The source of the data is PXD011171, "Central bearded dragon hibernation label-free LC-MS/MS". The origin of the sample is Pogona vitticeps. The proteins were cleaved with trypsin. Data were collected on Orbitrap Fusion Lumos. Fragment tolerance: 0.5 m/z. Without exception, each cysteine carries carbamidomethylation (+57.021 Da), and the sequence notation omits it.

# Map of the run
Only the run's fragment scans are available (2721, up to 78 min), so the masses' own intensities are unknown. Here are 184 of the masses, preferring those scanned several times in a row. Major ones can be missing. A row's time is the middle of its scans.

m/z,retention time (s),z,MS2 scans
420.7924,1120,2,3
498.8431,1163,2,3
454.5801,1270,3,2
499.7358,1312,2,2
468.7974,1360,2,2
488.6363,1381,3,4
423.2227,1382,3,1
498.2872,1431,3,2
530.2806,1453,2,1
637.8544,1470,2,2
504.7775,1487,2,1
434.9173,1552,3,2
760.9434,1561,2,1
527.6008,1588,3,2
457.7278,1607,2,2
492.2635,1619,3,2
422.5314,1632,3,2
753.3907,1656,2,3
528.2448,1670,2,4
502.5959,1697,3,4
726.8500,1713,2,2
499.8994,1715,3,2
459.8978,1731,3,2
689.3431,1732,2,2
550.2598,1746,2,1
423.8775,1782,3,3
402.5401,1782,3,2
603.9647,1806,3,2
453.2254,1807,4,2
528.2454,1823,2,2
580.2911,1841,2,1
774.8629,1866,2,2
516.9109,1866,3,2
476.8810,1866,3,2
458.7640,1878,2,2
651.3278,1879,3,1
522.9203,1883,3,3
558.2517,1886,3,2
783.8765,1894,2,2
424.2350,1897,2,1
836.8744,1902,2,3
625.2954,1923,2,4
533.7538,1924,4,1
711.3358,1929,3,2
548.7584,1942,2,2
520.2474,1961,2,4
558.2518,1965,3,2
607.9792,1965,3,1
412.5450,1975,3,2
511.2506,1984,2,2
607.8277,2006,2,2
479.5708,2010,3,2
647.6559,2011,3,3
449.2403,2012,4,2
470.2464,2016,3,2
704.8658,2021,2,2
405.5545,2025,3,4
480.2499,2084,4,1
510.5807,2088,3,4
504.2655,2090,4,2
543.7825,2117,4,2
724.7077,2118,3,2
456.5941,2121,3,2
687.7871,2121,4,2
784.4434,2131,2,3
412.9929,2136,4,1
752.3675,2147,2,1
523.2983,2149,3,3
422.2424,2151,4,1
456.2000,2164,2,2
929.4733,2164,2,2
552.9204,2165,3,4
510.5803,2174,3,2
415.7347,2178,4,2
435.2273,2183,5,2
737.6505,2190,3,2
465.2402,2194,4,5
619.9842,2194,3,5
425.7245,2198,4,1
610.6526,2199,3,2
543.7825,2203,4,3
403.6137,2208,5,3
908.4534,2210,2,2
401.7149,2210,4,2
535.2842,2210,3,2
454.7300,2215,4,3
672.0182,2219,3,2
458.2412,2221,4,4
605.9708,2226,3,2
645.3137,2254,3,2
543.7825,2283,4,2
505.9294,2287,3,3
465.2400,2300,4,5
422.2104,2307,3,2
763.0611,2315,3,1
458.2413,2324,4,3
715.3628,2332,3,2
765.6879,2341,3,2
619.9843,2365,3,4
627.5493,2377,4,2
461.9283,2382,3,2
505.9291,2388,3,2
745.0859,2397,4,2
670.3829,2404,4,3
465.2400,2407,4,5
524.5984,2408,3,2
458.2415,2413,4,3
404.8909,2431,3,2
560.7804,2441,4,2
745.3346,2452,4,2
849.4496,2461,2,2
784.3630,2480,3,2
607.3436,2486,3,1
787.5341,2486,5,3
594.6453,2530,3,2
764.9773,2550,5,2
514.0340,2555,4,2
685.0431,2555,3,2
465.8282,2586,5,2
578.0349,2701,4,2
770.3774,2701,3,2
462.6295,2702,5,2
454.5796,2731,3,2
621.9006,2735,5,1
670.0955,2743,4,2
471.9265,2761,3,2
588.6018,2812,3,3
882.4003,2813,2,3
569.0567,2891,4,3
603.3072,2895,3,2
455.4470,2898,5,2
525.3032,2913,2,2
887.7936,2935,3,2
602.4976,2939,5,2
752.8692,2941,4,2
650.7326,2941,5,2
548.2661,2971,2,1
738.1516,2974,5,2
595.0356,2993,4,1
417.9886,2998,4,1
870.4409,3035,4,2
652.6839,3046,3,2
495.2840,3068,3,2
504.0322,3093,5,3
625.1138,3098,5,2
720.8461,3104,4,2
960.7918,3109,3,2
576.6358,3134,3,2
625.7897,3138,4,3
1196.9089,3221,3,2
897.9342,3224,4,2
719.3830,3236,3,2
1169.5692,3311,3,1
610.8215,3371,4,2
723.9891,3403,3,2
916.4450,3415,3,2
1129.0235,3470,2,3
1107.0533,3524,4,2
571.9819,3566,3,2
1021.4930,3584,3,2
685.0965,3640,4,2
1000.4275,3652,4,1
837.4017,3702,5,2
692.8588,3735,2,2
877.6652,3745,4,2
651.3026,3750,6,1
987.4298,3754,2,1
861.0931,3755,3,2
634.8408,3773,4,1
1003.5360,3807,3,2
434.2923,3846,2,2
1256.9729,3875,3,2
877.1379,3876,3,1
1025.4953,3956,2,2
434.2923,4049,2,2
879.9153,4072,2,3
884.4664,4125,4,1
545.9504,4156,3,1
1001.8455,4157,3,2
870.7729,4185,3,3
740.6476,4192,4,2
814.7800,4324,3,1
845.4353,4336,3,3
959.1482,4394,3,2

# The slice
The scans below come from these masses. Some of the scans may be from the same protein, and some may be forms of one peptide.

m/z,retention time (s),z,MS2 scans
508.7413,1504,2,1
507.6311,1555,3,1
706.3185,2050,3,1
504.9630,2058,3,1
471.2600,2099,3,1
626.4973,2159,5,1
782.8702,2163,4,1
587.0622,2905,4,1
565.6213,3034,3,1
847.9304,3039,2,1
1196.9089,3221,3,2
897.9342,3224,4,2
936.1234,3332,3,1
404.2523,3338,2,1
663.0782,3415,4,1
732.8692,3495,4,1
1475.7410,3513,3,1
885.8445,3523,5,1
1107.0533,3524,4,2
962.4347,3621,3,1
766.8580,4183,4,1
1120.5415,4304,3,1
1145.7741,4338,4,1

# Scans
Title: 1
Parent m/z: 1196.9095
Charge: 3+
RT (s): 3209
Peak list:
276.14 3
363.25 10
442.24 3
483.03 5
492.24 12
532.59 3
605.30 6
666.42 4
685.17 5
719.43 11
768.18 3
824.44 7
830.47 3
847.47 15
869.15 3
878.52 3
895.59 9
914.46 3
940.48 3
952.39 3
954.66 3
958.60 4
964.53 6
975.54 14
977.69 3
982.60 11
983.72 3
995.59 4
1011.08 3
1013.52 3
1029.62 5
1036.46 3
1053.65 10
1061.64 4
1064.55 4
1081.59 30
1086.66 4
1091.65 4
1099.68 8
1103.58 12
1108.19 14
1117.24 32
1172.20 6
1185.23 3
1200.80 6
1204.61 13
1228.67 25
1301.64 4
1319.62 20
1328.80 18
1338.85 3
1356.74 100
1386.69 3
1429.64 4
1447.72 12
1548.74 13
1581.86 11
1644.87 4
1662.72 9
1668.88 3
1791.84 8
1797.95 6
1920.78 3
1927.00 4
Annotation: y2 +TR = 276.14, y3 +S = 363.25, y4 +E = 492.24, y5 +L = 605.30, y6 +N = 719.43, y7 +Q = 847.47, y8 +Q = 975.54, y9 +Q = 1103.58, y10 +T = 1204.61, y11 +D = 1319.62, y12 +Q = 1447.72, y13 +T = 1548.74, y14 +N = 1662.72, y15 +E = 1791.84, y16 +E = 1920.78, y19++ +PQS = 1117.24, b6 = 666.42, b8 +SA = 824.44, b9 +A = 895.59, b10 +S = 982.60, b11 +V = 1081.59, b12 +F = 1228.67, b13 +Q = 1356.74, b15 +PQ = 1581.86, b16 +S = 1668.88, b17 +E = 1797.95, b18 +E = 1927.00, y7-NH3 = 830.47, y11-H2O = 1301.64, y12-H2O = 1429.64, y14-H2O = 1644.87, y17-H2O++ = 995.59, y19-H2O++ = 1108.19, y20-H2O++ = 1172.20, b9-NH3 = 878.52, b11-NH3 = 1064.55, a11 = 1053.65, a12 = 1200.80, a13 = 1328.80, b10 isotope = 983.72
ID: RLLGPESAASVFQPQSEENTQDTQQQNLESTR
Probability correct: 99%
Alternative assignments: none in contention
Protein: Myotilin isoform X1 (MYOT, A0ABM5FLE2)

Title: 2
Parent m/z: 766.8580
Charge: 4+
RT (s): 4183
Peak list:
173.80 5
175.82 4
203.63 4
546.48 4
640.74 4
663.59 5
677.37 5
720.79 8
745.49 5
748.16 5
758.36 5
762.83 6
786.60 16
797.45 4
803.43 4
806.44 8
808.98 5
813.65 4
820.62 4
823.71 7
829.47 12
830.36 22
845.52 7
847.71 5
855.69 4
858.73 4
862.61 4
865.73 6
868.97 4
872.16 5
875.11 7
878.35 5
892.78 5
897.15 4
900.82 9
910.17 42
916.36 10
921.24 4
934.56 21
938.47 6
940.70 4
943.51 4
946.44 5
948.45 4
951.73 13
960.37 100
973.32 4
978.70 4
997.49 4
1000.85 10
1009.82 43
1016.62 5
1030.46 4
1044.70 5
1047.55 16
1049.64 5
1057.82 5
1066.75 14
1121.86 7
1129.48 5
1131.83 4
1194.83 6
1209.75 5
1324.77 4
Annotation: y10 = 1209.75, y14++ = 829.47, y16++ +TC = 960.37, y20++ = 1194.83, b5 = 546.48, b6 +M = 677.37, b7 +E = 806.44, b8 +Q = 934.56, b9 +L = 1047.55, b14++ = 813.65, y15-H2O++ = 900.82, y17-H2O++ = 1000.85, y8 or y17++ = 1009.82
ID: MAVDEMEQLVTCSMDDTVRYTSLNKK
Probability correct: 99%
Alternative assignments: none in contention
Protein: WD repeat-containing protein 1 isoform X1 (WDR1, A0A6J0VHY6)

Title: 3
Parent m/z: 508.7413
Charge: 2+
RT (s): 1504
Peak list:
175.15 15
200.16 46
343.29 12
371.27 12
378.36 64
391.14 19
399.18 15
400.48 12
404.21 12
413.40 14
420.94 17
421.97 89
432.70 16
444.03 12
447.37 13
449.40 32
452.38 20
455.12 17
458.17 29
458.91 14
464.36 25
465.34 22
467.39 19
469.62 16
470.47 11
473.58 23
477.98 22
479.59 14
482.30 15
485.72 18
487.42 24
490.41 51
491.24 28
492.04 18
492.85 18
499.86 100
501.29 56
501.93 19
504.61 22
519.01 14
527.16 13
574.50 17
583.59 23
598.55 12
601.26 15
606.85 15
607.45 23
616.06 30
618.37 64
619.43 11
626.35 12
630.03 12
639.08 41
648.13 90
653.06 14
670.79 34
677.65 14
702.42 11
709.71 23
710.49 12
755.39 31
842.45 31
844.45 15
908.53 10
Annotation: none
ID: no peptide assigned

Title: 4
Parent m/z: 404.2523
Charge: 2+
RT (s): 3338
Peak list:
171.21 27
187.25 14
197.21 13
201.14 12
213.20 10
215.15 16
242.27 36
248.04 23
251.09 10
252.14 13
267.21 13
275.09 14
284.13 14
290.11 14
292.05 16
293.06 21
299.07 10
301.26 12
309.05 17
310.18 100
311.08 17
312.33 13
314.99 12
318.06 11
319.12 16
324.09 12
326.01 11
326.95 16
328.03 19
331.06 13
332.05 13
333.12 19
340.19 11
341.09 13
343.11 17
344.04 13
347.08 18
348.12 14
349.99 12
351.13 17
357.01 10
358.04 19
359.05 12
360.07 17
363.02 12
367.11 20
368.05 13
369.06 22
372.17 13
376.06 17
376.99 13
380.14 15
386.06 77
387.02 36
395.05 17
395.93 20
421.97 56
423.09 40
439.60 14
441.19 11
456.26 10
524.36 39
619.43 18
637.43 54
Annotation: none
ID: no reliable match

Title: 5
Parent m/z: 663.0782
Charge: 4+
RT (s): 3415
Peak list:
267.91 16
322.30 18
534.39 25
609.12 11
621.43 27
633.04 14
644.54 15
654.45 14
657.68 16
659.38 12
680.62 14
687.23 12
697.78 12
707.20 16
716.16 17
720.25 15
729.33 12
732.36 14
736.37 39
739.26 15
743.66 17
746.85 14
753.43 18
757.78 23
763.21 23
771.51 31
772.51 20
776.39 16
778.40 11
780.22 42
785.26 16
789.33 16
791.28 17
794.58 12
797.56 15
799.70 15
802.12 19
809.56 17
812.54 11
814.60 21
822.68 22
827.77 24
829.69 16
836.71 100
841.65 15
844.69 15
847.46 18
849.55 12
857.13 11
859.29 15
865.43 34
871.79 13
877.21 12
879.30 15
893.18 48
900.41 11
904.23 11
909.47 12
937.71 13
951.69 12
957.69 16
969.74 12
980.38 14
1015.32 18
Annotation: y2 +FR = 322.30, y4 +PD = 534.39, y4++ = 267.91, y5 +S = 621.43, y6 +D = 736.37, y7 +E = 865.43, y14++ = 849.55, b14++ = 780.22, b15++ +L = 836.71, b16++ +I = 893.18, b17++ +E = 957.69, b18++ +D = 1015.32, y7-H2O = 847.46
ID: GAPSPKVEWYREGTLIEDSPDFR
Probability correct: 90%
Alternative assignments: none in contention
Protein: Myopalladin isoform X1 (MYPN, A0ABM5G0V9)

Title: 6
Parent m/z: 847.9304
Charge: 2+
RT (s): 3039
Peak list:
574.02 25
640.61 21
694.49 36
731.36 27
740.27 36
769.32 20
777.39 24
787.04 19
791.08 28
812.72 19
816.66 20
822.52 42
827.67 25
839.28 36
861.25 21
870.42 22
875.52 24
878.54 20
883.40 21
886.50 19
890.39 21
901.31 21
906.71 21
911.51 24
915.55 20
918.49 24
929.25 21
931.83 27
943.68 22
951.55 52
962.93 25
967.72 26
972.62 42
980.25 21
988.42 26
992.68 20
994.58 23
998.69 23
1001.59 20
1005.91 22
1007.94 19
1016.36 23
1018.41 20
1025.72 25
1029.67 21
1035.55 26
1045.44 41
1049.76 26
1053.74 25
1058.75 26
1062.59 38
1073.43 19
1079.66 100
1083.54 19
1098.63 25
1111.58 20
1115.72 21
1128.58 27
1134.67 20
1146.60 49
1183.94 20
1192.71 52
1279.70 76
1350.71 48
Annotation: y5 = 694.49, y6 +K = 822.52, y7 +E = 951.55, y8 +Q = 1079.66, y9 +I = 1192.71, y10 +S = 1279.70, y10++ = 640.61, y11 +A = 1350.71, y12++ +Q = 740.27, b9 = 1001.59, y8-NH3 = 1062.59, p-H2O++ = 839.28
ID: SEQASIQEKFFQPR
Probability correct: 99%
Alternative assignments: none in contention
Protein: Myotilin isoform X1 (MYOT, A0ABM5FLE2)

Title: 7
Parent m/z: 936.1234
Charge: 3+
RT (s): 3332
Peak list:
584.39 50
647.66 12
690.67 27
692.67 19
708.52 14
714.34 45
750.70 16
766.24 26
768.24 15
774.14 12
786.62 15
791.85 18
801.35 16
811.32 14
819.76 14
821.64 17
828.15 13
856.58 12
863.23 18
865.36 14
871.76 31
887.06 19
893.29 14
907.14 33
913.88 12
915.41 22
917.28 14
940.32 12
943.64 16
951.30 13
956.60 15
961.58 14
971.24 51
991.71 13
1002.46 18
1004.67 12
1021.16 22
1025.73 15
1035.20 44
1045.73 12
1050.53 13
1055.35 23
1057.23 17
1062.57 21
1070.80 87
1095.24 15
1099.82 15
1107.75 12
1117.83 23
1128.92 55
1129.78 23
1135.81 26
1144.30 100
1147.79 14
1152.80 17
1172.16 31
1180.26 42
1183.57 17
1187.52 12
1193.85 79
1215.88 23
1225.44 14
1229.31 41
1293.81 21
Annotation: b5 = 584.39, b8 +PSF = 915.41, b9 +S = 1002.46, b12++ +PQR = 692.67, b13++ +F = 766.24, b15++ +PN = 871.76, b16++ +A = 907.14, b17++ +Q = 971.24, b18++ +Q = 1035.20, b19++ +A = 1070.80, b19+++ = 714.34, b20++ +F = 1144.30, b21++ +V = 1193.85, b22++ +A = 1229.31, b23++ +E = 1293.81
ID: RLQADPSFSPQRFPNAQQAFVAEDS
Probability correct: 99%
Alternative assignments: none in contention
Protein: BCL2-associated athanogene 6 (BAG6, A0ABM5FIA6)

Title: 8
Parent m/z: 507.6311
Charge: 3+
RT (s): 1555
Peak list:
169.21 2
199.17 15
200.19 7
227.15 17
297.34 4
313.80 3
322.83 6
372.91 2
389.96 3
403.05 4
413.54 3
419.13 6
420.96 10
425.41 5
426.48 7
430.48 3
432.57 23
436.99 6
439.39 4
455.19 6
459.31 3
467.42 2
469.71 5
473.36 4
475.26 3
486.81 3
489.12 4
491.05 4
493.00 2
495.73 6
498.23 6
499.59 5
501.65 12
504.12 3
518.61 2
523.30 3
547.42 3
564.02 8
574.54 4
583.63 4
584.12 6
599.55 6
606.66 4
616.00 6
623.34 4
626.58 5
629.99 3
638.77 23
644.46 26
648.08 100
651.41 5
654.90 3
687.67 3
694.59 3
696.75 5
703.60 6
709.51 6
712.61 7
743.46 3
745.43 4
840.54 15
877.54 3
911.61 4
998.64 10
Annotation: none
ID: unknown

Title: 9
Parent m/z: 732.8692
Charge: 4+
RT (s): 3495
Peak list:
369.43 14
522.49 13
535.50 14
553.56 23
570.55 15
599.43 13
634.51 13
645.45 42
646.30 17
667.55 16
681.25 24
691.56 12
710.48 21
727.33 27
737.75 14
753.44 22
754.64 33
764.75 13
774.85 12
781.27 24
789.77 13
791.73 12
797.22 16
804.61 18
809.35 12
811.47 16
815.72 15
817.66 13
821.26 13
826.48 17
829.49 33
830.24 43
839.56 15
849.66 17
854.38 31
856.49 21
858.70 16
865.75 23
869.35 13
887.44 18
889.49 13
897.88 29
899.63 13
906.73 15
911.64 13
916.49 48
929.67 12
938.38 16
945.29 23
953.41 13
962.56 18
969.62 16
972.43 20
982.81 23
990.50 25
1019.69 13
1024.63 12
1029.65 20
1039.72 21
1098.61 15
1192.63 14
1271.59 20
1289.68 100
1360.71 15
Annotation: y7 = 753.44, y8 +Y = 916.49, y9 +L = 1029.65, y10 +Y = 1192.63, y11 +P = 1289.68, y11++ = 645.45, y12 +A = 1360.71, y13++ +L = 737.75, y14++ +S = 781.27, y15++ +P = 829.49, y22+++ = 789.77, b8 = 889.49, b9 +T = 990.50, b12 +PIA = 1271.59, b9-H2O = 972.43, b16-H2O++ = 811.47
ID: CSAEDKPTTPIAPSLAPYLYSGSHLPR
Probability correct: 99%
Alternative assignments: none in contention
Protein: Protein phosphatase 1 regulatory subunit (PPP1R12B, A0A6J0SPH2)

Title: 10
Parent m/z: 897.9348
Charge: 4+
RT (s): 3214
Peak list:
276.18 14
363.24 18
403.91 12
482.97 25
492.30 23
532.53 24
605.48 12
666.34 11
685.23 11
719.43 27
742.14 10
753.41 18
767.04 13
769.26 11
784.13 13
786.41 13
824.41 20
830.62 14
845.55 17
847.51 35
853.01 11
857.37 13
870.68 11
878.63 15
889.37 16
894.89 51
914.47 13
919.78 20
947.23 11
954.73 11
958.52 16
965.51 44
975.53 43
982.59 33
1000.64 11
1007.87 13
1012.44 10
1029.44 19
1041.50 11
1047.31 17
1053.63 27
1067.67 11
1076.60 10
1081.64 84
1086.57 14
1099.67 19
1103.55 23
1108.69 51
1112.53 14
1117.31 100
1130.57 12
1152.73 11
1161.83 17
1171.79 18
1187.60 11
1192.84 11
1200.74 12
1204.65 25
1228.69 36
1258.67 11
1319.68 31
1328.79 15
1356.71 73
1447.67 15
Same neutral mass as scan 1, at another charge and at about the same time. Shared peaks include scan 1's y6, y7, y8, y9, y10, y11, y12 and y19++.
Annotation: y2 +TR = 276.18, y3 +S = 363.24, y4 +E = 492.30, y5 +L = 605.48, y6 +N = 719.43, y7 +Q = 847.51, y8 +Q = 975.53, y9 +Q = 1103.55, y10 +T = 1204.65, y11 +D = 1319.68, y12 +Q = 1447.67, y19++ = 1117.31, b6 = 666.34, b7 +S = 753.41, b8 +A = 824.41, b10 +AS = 982.59, b11 +V = 1081.64, b12 +F = 1228.69, b13 +Q = 1356.71, y8-NH3 = 958.52, y9-NH3 = 1086.57, y10-NH3 = 1187.60, b10-NH3 = 965.51, a11 = 1053.63, a12 = 1200.74, a13 = 1328.79
ID: RLLGPESAASVFQPQSEENTQDTQQQNLESTR
Probability correct: 99%
Alternative assignments: none in contention
Protein: Myotilin isoform X1 (MYOT, A0ABM5FLE2)

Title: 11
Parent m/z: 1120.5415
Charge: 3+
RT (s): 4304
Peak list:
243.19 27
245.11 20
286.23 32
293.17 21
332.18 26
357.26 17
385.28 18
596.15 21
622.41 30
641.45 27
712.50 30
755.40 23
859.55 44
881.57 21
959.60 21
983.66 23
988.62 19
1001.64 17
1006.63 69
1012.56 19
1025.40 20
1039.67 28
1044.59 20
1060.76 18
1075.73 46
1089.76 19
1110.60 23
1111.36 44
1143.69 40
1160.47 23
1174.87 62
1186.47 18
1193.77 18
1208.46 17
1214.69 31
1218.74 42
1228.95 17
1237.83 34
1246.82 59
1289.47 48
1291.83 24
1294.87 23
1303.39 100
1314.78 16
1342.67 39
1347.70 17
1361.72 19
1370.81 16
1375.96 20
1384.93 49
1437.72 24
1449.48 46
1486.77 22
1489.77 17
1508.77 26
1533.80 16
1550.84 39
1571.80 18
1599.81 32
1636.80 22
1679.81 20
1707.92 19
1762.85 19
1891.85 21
Annotation: y6 = 755.40, y9 +SGL = 1012.56, y15 = 1679.81, b3 +GLD = 286.23, b4 +V = 385.28, b6 +KQ = 641.45, b7 +A = 712.50, b8 +F = 859.55, b9 +F = 1006.63, b11 +PD = 1218.74, b12 +E = 1347.70, b14 +GE = 1533.80, b18++ = 1039.67, b20++ +AA = 1110.60, b21++ +Q = 1174.87, b23++ +SG = 1246.82, b24++ +L = 1303.39, b25++ +Y = 1384.93, b26++ +E = 1449.48, y2-H2O = 243.19, b9-H2O = 988.62, b23-H2O++ = 1237.83, b25-H2O++ = 1375.96
ID: GLDVKQAFFPDEGEFQRLAAQSGLYESDEL
Probability correct: 99%
Alternative assignments: none in contention
Protein: Myotilin isoform X1 (MYOT, A0ABM5FLE2)

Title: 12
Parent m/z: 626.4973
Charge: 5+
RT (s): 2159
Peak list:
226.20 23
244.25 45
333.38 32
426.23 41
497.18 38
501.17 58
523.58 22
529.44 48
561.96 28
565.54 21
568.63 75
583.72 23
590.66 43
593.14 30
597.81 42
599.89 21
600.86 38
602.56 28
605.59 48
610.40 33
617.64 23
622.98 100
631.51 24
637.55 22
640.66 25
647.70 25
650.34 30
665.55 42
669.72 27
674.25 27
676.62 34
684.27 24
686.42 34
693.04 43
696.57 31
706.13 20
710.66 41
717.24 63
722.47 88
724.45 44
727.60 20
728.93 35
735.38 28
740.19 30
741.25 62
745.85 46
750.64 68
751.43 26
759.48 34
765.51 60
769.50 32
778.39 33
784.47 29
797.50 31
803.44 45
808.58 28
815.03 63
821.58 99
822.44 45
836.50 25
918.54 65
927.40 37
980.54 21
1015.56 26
Annotation: y2 +PK = 244.25, y5 +PKV = 568.63, y6 +P = 665.55, y9 +GGG = 836.50, y11 +SG = 980.54, y13++ +AA = 561.96, y15++ +HS = 674.25, y17+++ +GP = 501.17, y18++ +D = 808.58, b7 = 741.25, b8 +W = 927.40, b10++ +KE = 593.14, b14++ = 815.03, b20+++ = 717.24, b23+++ +SGG = 784.47, y2-H2O = 226.20, y7 or y16++ = 722.47, p-H2O^5 = 622.98
ID: MSAHNAEWKENSQDGPHSAASGGGGPPKVPK
Probability correct: 99%
Alternative assignments: none in contention
Protein: Myozenin-3 (MYOZ3, A0A6J0UYA4)

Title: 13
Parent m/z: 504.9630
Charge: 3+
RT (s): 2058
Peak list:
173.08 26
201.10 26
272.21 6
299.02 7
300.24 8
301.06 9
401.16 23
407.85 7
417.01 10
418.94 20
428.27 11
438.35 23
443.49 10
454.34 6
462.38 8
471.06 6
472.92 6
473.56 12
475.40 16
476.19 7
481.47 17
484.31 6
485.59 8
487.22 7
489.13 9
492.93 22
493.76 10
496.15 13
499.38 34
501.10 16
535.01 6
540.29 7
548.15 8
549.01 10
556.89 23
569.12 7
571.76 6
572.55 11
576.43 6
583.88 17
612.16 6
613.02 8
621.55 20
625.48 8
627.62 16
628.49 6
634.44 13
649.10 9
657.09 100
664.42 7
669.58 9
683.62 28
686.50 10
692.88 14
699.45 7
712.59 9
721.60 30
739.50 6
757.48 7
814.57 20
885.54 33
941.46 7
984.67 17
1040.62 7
Annotation: y5 = 572.55, y6 +N = 686.50, y7 +A = 757.48, y8 +G = 814.57, y8++ = 407.85, y9 +A = 885.54, y9++ = 443.49, y10 +V = 984.67, y10++ = 492.93, y11++ +K = 556.89, y12++ +E = 621.55, y13++ +A = 657.09, y13+++ = 438.35, y14++ +E = 721.60, y14+++ = 481.47, b2 +AE = 201.10, b3 +A = 272.21, b4 +E = 401.16, b7 +KVA = 699.45, b10 +GAN = 941.46, b11 +V = 1040.62, b13++ +KV = 634.44, y14-H2O++ = 712.59, b10-H2O++ = 462.38, b13-H2O++ = 625.48, a2 = 173.08, p-H2O+++ = 499.38
ID: AEAEKVAGANVKVVK
Probability correct: 99%
Alternative assignments: none in contention
Protein: ATP synthase subunit epsilon, mitochondrial (ATP5F1E, A0A6J0UIW2)

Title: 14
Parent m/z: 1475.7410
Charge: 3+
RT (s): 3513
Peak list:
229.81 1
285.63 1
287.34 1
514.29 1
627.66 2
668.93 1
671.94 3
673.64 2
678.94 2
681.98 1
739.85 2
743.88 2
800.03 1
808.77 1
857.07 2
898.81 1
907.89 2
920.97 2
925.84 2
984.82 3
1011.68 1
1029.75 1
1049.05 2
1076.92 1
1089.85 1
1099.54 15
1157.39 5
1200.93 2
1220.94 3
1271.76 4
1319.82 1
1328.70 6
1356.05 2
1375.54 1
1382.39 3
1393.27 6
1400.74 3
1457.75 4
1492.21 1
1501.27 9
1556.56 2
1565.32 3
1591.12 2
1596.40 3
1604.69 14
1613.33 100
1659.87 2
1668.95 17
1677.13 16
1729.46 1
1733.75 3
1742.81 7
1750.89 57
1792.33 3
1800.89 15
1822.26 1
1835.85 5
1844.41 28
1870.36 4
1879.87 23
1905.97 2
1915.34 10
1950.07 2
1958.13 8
Annotation: y17++ = 984.82, y19++ +TQ = 1099.54, y28++ = 1613.33, y29++ +Q = 1677.13, y30++ +F = 1750.89, y31+++ +V = 1200.93, y33++ +AS = 1879.87, y34++ +A = 1915.34, y38+++ = 1400.74, y33-H2O++ = 1870.36, y28-H2O++ or y28-NH3++ = 1604.69
ID: LLGPESAASVFQPQSEENTQDTQQQNLESTRLQVPTAQVR
Probability correct: 90%
Alternative assignments: none in contention
Protein: Myotilin isoform X1 (MYOT, A0ABM5FLE2)

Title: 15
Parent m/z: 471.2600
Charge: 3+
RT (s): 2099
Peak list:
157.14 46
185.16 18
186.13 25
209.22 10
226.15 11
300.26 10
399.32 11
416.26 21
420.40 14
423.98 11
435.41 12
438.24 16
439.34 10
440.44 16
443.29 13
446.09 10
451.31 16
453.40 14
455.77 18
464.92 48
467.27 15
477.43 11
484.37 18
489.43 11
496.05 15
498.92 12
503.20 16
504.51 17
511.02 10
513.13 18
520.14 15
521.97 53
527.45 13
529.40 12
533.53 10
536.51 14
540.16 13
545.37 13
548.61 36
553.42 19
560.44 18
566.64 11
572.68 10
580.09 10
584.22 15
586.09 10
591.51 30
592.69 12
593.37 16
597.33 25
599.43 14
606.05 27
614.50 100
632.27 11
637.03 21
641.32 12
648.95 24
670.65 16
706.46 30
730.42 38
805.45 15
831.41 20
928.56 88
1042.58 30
Annotation: y4 = 545.37, y6 +NA = 730.42, y7 +T = 831.41, y8 +P = 928.56, y8++ = 464.92, y9 +N = 1042.58, y9++ = 521.97, y10++ +Q = 586.09, y11++ +G = 614.50, b2 +AL = 185.16, b10++ = 498.92, b5-NH3 = 467.27, a2 = 157.14, y3 or y7++ = 416.26
ID: ALGQNPTNAEIRK
Probability correct: 99%
Alternative assignments: none in contention
Protein: Calglandulin (LOC110074831, A0A6J0T4W3)

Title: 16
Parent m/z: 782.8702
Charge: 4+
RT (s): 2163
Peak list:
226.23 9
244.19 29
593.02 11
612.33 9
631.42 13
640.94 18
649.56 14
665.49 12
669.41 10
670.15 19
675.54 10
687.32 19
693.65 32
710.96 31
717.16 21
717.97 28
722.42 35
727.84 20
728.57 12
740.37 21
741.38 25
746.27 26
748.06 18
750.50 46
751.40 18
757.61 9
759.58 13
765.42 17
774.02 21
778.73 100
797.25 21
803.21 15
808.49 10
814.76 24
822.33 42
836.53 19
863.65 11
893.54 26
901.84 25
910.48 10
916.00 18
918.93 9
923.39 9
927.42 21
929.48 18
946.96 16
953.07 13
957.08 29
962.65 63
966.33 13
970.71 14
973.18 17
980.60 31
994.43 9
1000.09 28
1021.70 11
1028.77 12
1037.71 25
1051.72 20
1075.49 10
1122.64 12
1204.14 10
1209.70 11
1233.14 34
Same neutral mass as scan 12, in a different charge state and at about the same time. The peaks in common include scan 12's b7, b8, b10++, y2, y6, y9, y11 and y18++.
Annotation: y2 +PK = 244.19, y6 = 665.49, y9 +GGG = 836.53, y10 +G = 893.54, y11 +S = 980.60, y12 +A = 1051.72, y13 +A = 1122.64, y14 +S = 1209.70, y18++ = 808.49, y20++ +SQ = 916.00, y21++ +N = 973.18, y22++ +E = 1037.71, b6 = 612.33, b7 +E = 741.38, b8 +W = 927.42, b10++ +KE = 593.02, b13++ +NSQ = 757.61, b24++ = 1204.14, b25+++ +G = 822.33, b29+++ = 962.65, b19+++ or b12++ = 693.65, y7 or y16++ = 722.42, y19-H2O++ or y26+++ = 863.65, p-H2O++++ = 778.73
ID: MSAHNAEWKENSQDGPHSAASGGGGPPKVPK
Probability correct: 99%
Alternative assignments: none in contention
Protein: Myozenin-3 (MYOZ3, A0A6J0UYA4)

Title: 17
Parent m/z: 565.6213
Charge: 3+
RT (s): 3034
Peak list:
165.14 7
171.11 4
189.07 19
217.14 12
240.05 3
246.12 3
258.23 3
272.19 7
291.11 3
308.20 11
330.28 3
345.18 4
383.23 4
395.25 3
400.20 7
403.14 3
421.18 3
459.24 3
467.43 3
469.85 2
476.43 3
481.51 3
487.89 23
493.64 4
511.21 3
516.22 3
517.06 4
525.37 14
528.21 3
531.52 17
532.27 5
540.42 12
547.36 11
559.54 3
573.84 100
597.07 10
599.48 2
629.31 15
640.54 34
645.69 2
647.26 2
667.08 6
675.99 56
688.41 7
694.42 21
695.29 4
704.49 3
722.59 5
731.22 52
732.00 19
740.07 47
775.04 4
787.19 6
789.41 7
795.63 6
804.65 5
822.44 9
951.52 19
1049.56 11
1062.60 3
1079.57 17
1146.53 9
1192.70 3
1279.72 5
Same neutral mass as scan 6, at another charge and at about the same time. Recurring here: scan 6's y5, y6, y7, y8, y9, y10, y10++ and y12++.
Annotation: y2 +PR = 272.19, y3 +Q = 400.20, y4 +F = 547.36, y5 +F = 694.42, y6 +K = 822.44, y7 +E = 951.52, y7++ = 476.43, y8 +Q = 1079.57, y8++ = 540.42, y9 +I = 1192.70, y9++ = 597.07, y10 +S = 1279.72, y10++ = 640.54, y11++ +A = 675.99, y12++ +Q = 740.07, b2 +SE = 217.14, b3 +Q = 345.18, y3-NH3 = 383.23, y8-NH3 = 1062.60, y8-H2O++ = 531.52, a2 = 189.07, y12-H2O+++ or y12-NH3+++ = 487.89, y5 isotope = 695.29
ID: SEQASIQEKFFQPR
Probability correct: 99%
Alternative assignments: none in contention
Protein: Myotilin isoform X1 (MYOT, A0ABM5FLE2)

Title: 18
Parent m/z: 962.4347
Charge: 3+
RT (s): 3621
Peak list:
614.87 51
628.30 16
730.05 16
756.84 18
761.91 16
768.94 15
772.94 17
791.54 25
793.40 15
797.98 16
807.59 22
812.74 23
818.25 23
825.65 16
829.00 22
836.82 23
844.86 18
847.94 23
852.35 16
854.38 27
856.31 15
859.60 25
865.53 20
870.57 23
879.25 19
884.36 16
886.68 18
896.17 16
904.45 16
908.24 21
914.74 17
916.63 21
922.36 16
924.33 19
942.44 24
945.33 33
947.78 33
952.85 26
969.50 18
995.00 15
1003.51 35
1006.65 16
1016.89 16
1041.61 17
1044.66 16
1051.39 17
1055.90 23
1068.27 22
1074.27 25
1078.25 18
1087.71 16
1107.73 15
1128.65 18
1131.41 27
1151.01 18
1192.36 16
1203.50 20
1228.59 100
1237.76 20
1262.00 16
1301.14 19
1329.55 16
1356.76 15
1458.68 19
Annotation: y10 = 1003.51, y12 +GA = 1131.41, y13 +P = 1228.59, y13++ = 614.87, y15 +TE = 1458.68, y15++ = 730.05, y17++ or y8 = 859.60
ID: MTEAPLMCAYCVTEPGAGSDVAGIQTR
Probability correct: 60%
Alternative assignments: none in contention
Protein: Medium-chain specific acyl-CoA dehydrogenase, mitochondrial (ACADM, A0A6J0TTM5), if the peptide is right

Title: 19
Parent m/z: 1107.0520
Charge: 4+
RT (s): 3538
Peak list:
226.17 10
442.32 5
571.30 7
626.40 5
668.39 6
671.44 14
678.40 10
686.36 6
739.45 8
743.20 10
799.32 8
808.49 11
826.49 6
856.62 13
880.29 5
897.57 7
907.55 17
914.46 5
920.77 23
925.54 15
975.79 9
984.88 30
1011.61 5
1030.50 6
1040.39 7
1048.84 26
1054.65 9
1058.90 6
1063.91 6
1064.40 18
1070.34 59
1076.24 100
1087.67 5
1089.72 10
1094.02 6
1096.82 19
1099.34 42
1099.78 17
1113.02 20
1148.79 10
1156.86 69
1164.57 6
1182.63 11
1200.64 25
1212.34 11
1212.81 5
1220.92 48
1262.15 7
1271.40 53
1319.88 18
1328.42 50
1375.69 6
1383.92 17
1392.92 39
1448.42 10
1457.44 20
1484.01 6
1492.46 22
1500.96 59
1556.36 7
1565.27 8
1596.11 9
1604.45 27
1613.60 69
The same neutral mass as scan 14, at another charge and at about the same time. The peaks in common include that scan's y17++, y19++ and y28++.
Annotation: y6 = 671.44, y9 +LQV = 1011.61, y12++ +STR = 678.40, y13++ +E = 743.20, y14++ +L = 799.32, y15++ +N = 856.62, y16++ +Q = 920.77, y17++ +Q = 984.88, y19++ +TQ = 1099.34, y20++ +D = 1156.86, y21++ +Q = 1220.92, y22++ +T = 1271.40, y23++ +N = 1328.42, y24++ +E = 1392.92, y25++ +E = 1457.44, y26++ +S = 1500.96, y28++ +PQ = 1613.60, y28+++ = 1076.24, b7 = 668.39, b8 +A = 739.45, b9 +S = 826.49, b10 +V = 925.54, b12 +FQ = 1200.64, y22-H2O++ = 1262.15, y24-H2O++ = 1383.92, y25-H2O++ = 1448.42, y28-H2O++ = 1604.45, b10-H2O = 907.55, b11-H2O = 1054.65, b12-H2O = 1182.63, a10 = 897.57, y18++ or b20-H2O++ = 1048.84
ID: LLGPESAASVFQPQSEENTQDTQQQNLESTRLQVPTAQVR
Probability correct: 99%
Alternative assignments: none in contention
Protein: Myotilin isoform X1 (MYOT, A0ABM5FLE2)

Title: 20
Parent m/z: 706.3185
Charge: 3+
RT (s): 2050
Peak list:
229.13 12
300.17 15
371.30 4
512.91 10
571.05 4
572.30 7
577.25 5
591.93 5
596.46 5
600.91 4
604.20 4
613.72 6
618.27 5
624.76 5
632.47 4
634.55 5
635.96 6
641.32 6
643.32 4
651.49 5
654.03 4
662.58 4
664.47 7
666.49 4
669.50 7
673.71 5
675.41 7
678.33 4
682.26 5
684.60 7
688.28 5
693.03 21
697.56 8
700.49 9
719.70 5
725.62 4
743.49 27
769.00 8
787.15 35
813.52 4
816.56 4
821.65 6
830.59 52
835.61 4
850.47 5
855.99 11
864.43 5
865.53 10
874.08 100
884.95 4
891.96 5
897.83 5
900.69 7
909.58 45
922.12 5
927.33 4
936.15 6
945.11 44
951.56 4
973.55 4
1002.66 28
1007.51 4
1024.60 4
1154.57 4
Annotation: y5 = 572.30, y9 = 1024.60, y9++ = 512.91, y12++ +TSD = 664.47, y13++ +G = 693.03, y14++ +T = 743.49, y15++ +S = 787.15, y16++ +S = 830.59, y17++ +S = 874.08, y18++ +A = 909.58, y19++ +A = 945.11, y20++ +D = 1002.66, b2 +LD = 229.13, b3 +A = 300.17, b4 +A = 371.30, b7 +SSS = 632.47, y9-NH3 = 1007.51, p-H2O+++ = 700.49
ID: LDAASSSTGTSDSYSDRPSGR
Probability correct: 99%
Alternative assignments: none in contention
Protein: Protein phosphatase 1 regulatory subunit (PPP1R12B, A0A6J0SPH2)

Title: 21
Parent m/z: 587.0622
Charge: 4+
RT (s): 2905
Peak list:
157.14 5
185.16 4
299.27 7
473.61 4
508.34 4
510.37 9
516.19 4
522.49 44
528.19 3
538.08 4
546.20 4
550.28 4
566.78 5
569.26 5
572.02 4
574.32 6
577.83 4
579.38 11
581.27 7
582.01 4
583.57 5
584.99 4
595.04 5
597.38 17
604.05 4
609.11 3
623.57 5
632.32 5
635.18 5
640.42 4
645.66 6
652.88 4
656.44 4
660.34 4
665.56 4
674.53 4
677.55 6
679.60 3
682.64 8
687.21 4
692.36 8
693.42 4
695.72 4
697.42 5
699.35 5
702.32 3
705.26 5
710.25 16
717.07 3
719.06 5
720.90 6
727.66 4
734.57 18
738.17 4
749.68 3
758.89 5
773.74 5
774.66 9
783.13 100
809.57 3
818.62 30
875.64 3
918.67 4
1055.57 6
Annotation: y13++ = 734.57, y14++ +P = 783.13, y14+++ = 522.49, y15++ +A = 818.62, b2 +AL = 185.16, b3 +N = 299.27, b6 +PNS = 597.38, y14-NH3++ = 774.66, b6-H2O = 579.38, y4 or b5 = 510.37
ID: ALNPNSIAPGYNGPLKEVPHEK
Probability correct: 99%
Alternative assignments: none in contention
Protein: Myozenin-3 (MYOZ3, A0A6J0UYA4)

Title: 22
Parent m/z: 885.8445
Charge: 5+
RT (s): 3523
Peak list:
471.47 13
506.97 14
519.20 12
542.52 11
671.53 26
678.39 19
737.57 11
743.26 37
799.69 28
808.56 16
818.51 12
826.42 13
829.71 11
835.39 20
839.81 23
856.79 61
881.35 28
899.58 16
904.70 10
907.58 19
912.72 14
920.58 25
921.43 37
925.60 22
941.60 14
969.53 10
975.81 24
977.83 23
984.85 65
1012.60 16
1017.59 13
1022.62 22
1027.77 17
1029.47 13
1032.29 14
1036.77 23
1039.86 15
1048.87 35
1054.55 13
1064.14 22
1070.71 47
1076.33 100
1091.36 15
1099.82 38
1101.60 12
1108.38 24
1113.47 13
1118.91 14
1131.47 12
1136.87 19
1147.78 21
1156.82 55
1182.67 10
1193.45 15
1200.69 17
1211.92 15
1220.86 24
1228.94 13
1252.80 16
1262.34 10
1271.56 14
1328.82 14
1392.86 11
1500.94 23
Same neutral mass as scan 19, at another charge and at about the same time. The peaks in common include that scan's y14++, y15++, y16++, y17++, y20++, y24++, y26++ and y28+++.
Annotation: y6 = 671.53, y12++ = 678.39, y13++ +E = 743.26, y14++ +L = 799.69, y15++ +N = 856.79, y16++ +Q = 920.58, y17++ +Q = 984.85, y20++ +DTQ = 1156.82, y24++ = 1392.86, y26++ +SE = 1500.94, y28+++ +PQ = 1076.33, b9 = 826.42, b10 +V = 925.60, b12 +FQ = 1200.69, b10-H2O = 907.58, b11-H2O = 1054.55, b12-H2O = 1182.67, y18++ or b20-H2O++ = 1048.87, y21++ or b23-H2O++ = 1220.86
ID: LLGPESAASVFQPQSEENTQDTQQQNLESTRLQVPTAQVR
Probability correct: 90%
Alternative assignments: none in contention
Protein: Myotilin isoform X1 (MYOT, A0ABM5FLE2)

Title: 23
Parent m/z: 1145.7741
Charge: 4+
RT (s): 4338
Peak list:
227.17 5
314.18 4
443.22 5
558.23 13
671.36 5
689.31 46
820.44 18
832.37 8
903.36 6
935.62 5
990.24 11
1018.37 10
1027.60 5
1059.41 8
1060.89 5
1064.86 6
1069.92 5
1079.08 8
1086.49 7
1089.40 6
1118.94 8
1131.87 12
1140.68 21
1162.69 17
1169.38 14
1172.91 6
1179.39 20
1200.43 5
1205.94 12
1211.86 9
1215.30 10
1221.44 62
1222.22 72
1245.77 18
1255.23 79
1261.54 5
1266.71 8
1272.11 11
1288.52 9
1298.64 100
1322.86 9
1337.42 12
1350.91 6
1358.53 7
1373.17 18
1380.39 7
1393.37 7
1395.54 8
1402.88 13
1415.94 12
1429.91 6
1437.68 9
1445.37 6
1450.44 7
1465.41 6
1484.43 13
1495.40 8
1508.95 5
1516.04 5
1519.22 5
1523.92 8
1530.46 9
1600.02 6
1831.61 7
Annotation: y6 = 689.31, y7 +M = 820.44, y23++ = 1337.42, y24++ +M = 1402.88, y24+++ = 935.62, b8 = 903.36, b9 +D = 1018.37, b10 +A = 1089.40, b23++ = 1298.64, b26++ +NRT = 1484.43, b32++ = 1831.61, b32+++ = 1221.44, y6-H2O = 671.36, y25-H2O++ = 1450.44, a9 or b26+++ = 990.24, y26++ or b27-H2O++ = 1523.92
ID: FEMGDDHADAMNSLELMSNRPSFNRTPLGWIQVMPESEDL
Probability correct: 90%
Alternative assignments: none in contention
Protein: Myozenin-3 (MYOZ3, A0A6J0UYA4)

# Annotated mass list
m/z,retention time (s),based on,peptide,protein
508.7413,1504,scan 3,unknown,-
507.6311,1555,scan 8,unknown,-
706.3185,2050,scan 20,LDAASSSTGTSDSYSDRPSGR,PPP1R12B
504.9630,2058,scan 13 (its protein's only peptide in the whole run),AEAEKVAGANVKVVK,ATP5F1E (rests on one peptide)
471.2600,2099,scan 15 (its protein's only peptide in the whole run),ALGQNPTNAEIRK,Calglandulin (A0A6J0T4W3) (rests on one peptide)
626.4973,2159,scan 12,MSAHNAEWKENSQDGPHSAASGGGGPPKVPK,MYOZ3
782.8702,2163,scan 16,MSAHNAEWKENSQDGPHSAASGGGGPPKVPK,MYOZ3
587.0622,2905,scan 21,ALNPNSIAPGYNGPLKEVPHEK,MYOZ3
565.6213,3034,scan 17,SEQASIQEKFFQPR,MYOT
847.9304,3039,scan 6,SEQASIQEKFFQPR,MYOT
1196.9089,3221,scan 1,RLLGPESAASVFQPQSEENTQDTQQQNLESTR,MYOT
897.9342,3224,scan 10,RLLGPESAASVFQPQSEENTQDTQQQNLESTR,MYOT
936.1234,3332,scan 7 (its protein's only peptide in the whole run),RLQADPSFSPQRFPNAQQAFVAEDS,BAG6 (rests on one peptide)
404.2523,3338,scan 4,unknown,-
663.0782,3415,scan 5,GAPSPKVEWYREGTLIEDSPDFR,MYPN
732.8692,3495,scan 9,CSAEDKPTTPIAPSLAPYLYSGSHLPR,PPP1R12B
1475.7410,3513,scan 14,LLGPESAASVFQPQSEENTQDTQQQNLESTRLQVPTAQVR,MYOT
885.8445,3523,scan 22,LLGPESAASVFQPQSEENTQDTQQQNLESTRLQVPTAQVR,MYOT
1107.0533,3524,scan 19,LLGPESAASVFQPQSEENTQDTQQQNLESTRLQVPTAQVR,MYOT
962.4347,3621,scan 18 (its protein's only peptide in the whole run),MTEAPLMCAYCVTEPGAGSDVAGIQTR (uncertain),"ACADM, if the peptide is right (rests on one peptide)"
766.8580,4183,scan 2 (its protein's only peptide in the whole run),MAVDEMEQLVTCSMDDTVRYTSLNKK,WDR1 (rests on one peptide)
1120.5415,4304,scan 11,GLDVKQAFFPDEGEFQRLAAQSGLYESDEL,MYOT
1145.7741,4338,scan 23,FEMGDDHADAMNSLELMSNRPSFNRTPLGWIQVMPESEDL,MYOZ3

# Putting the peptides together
- Scans 1, 6, 10, 11, 14, 17, 19 and 22: 4 peptides of Myotilin isoform X1 (MYOT, A0ABM5FLE2). These scans cover residues 327-367, 377-390 and 609-638 of its 638 residues.
- Scans 9 and 20: 2 peptides of Protein phosphatase 1 regulatory subunit (PPP1R12B, A0A6J0SPH2). These scans cover residues 775-801 and 886-906 of its 1048 residues.
- Scans 12, 16, 21 and 23: 3 peptides of Myozenin-3 (MYOZ3, A0A6J0UYA4). These scans cover residues 106-136, 147-168 and 233-272 of its 272 residues.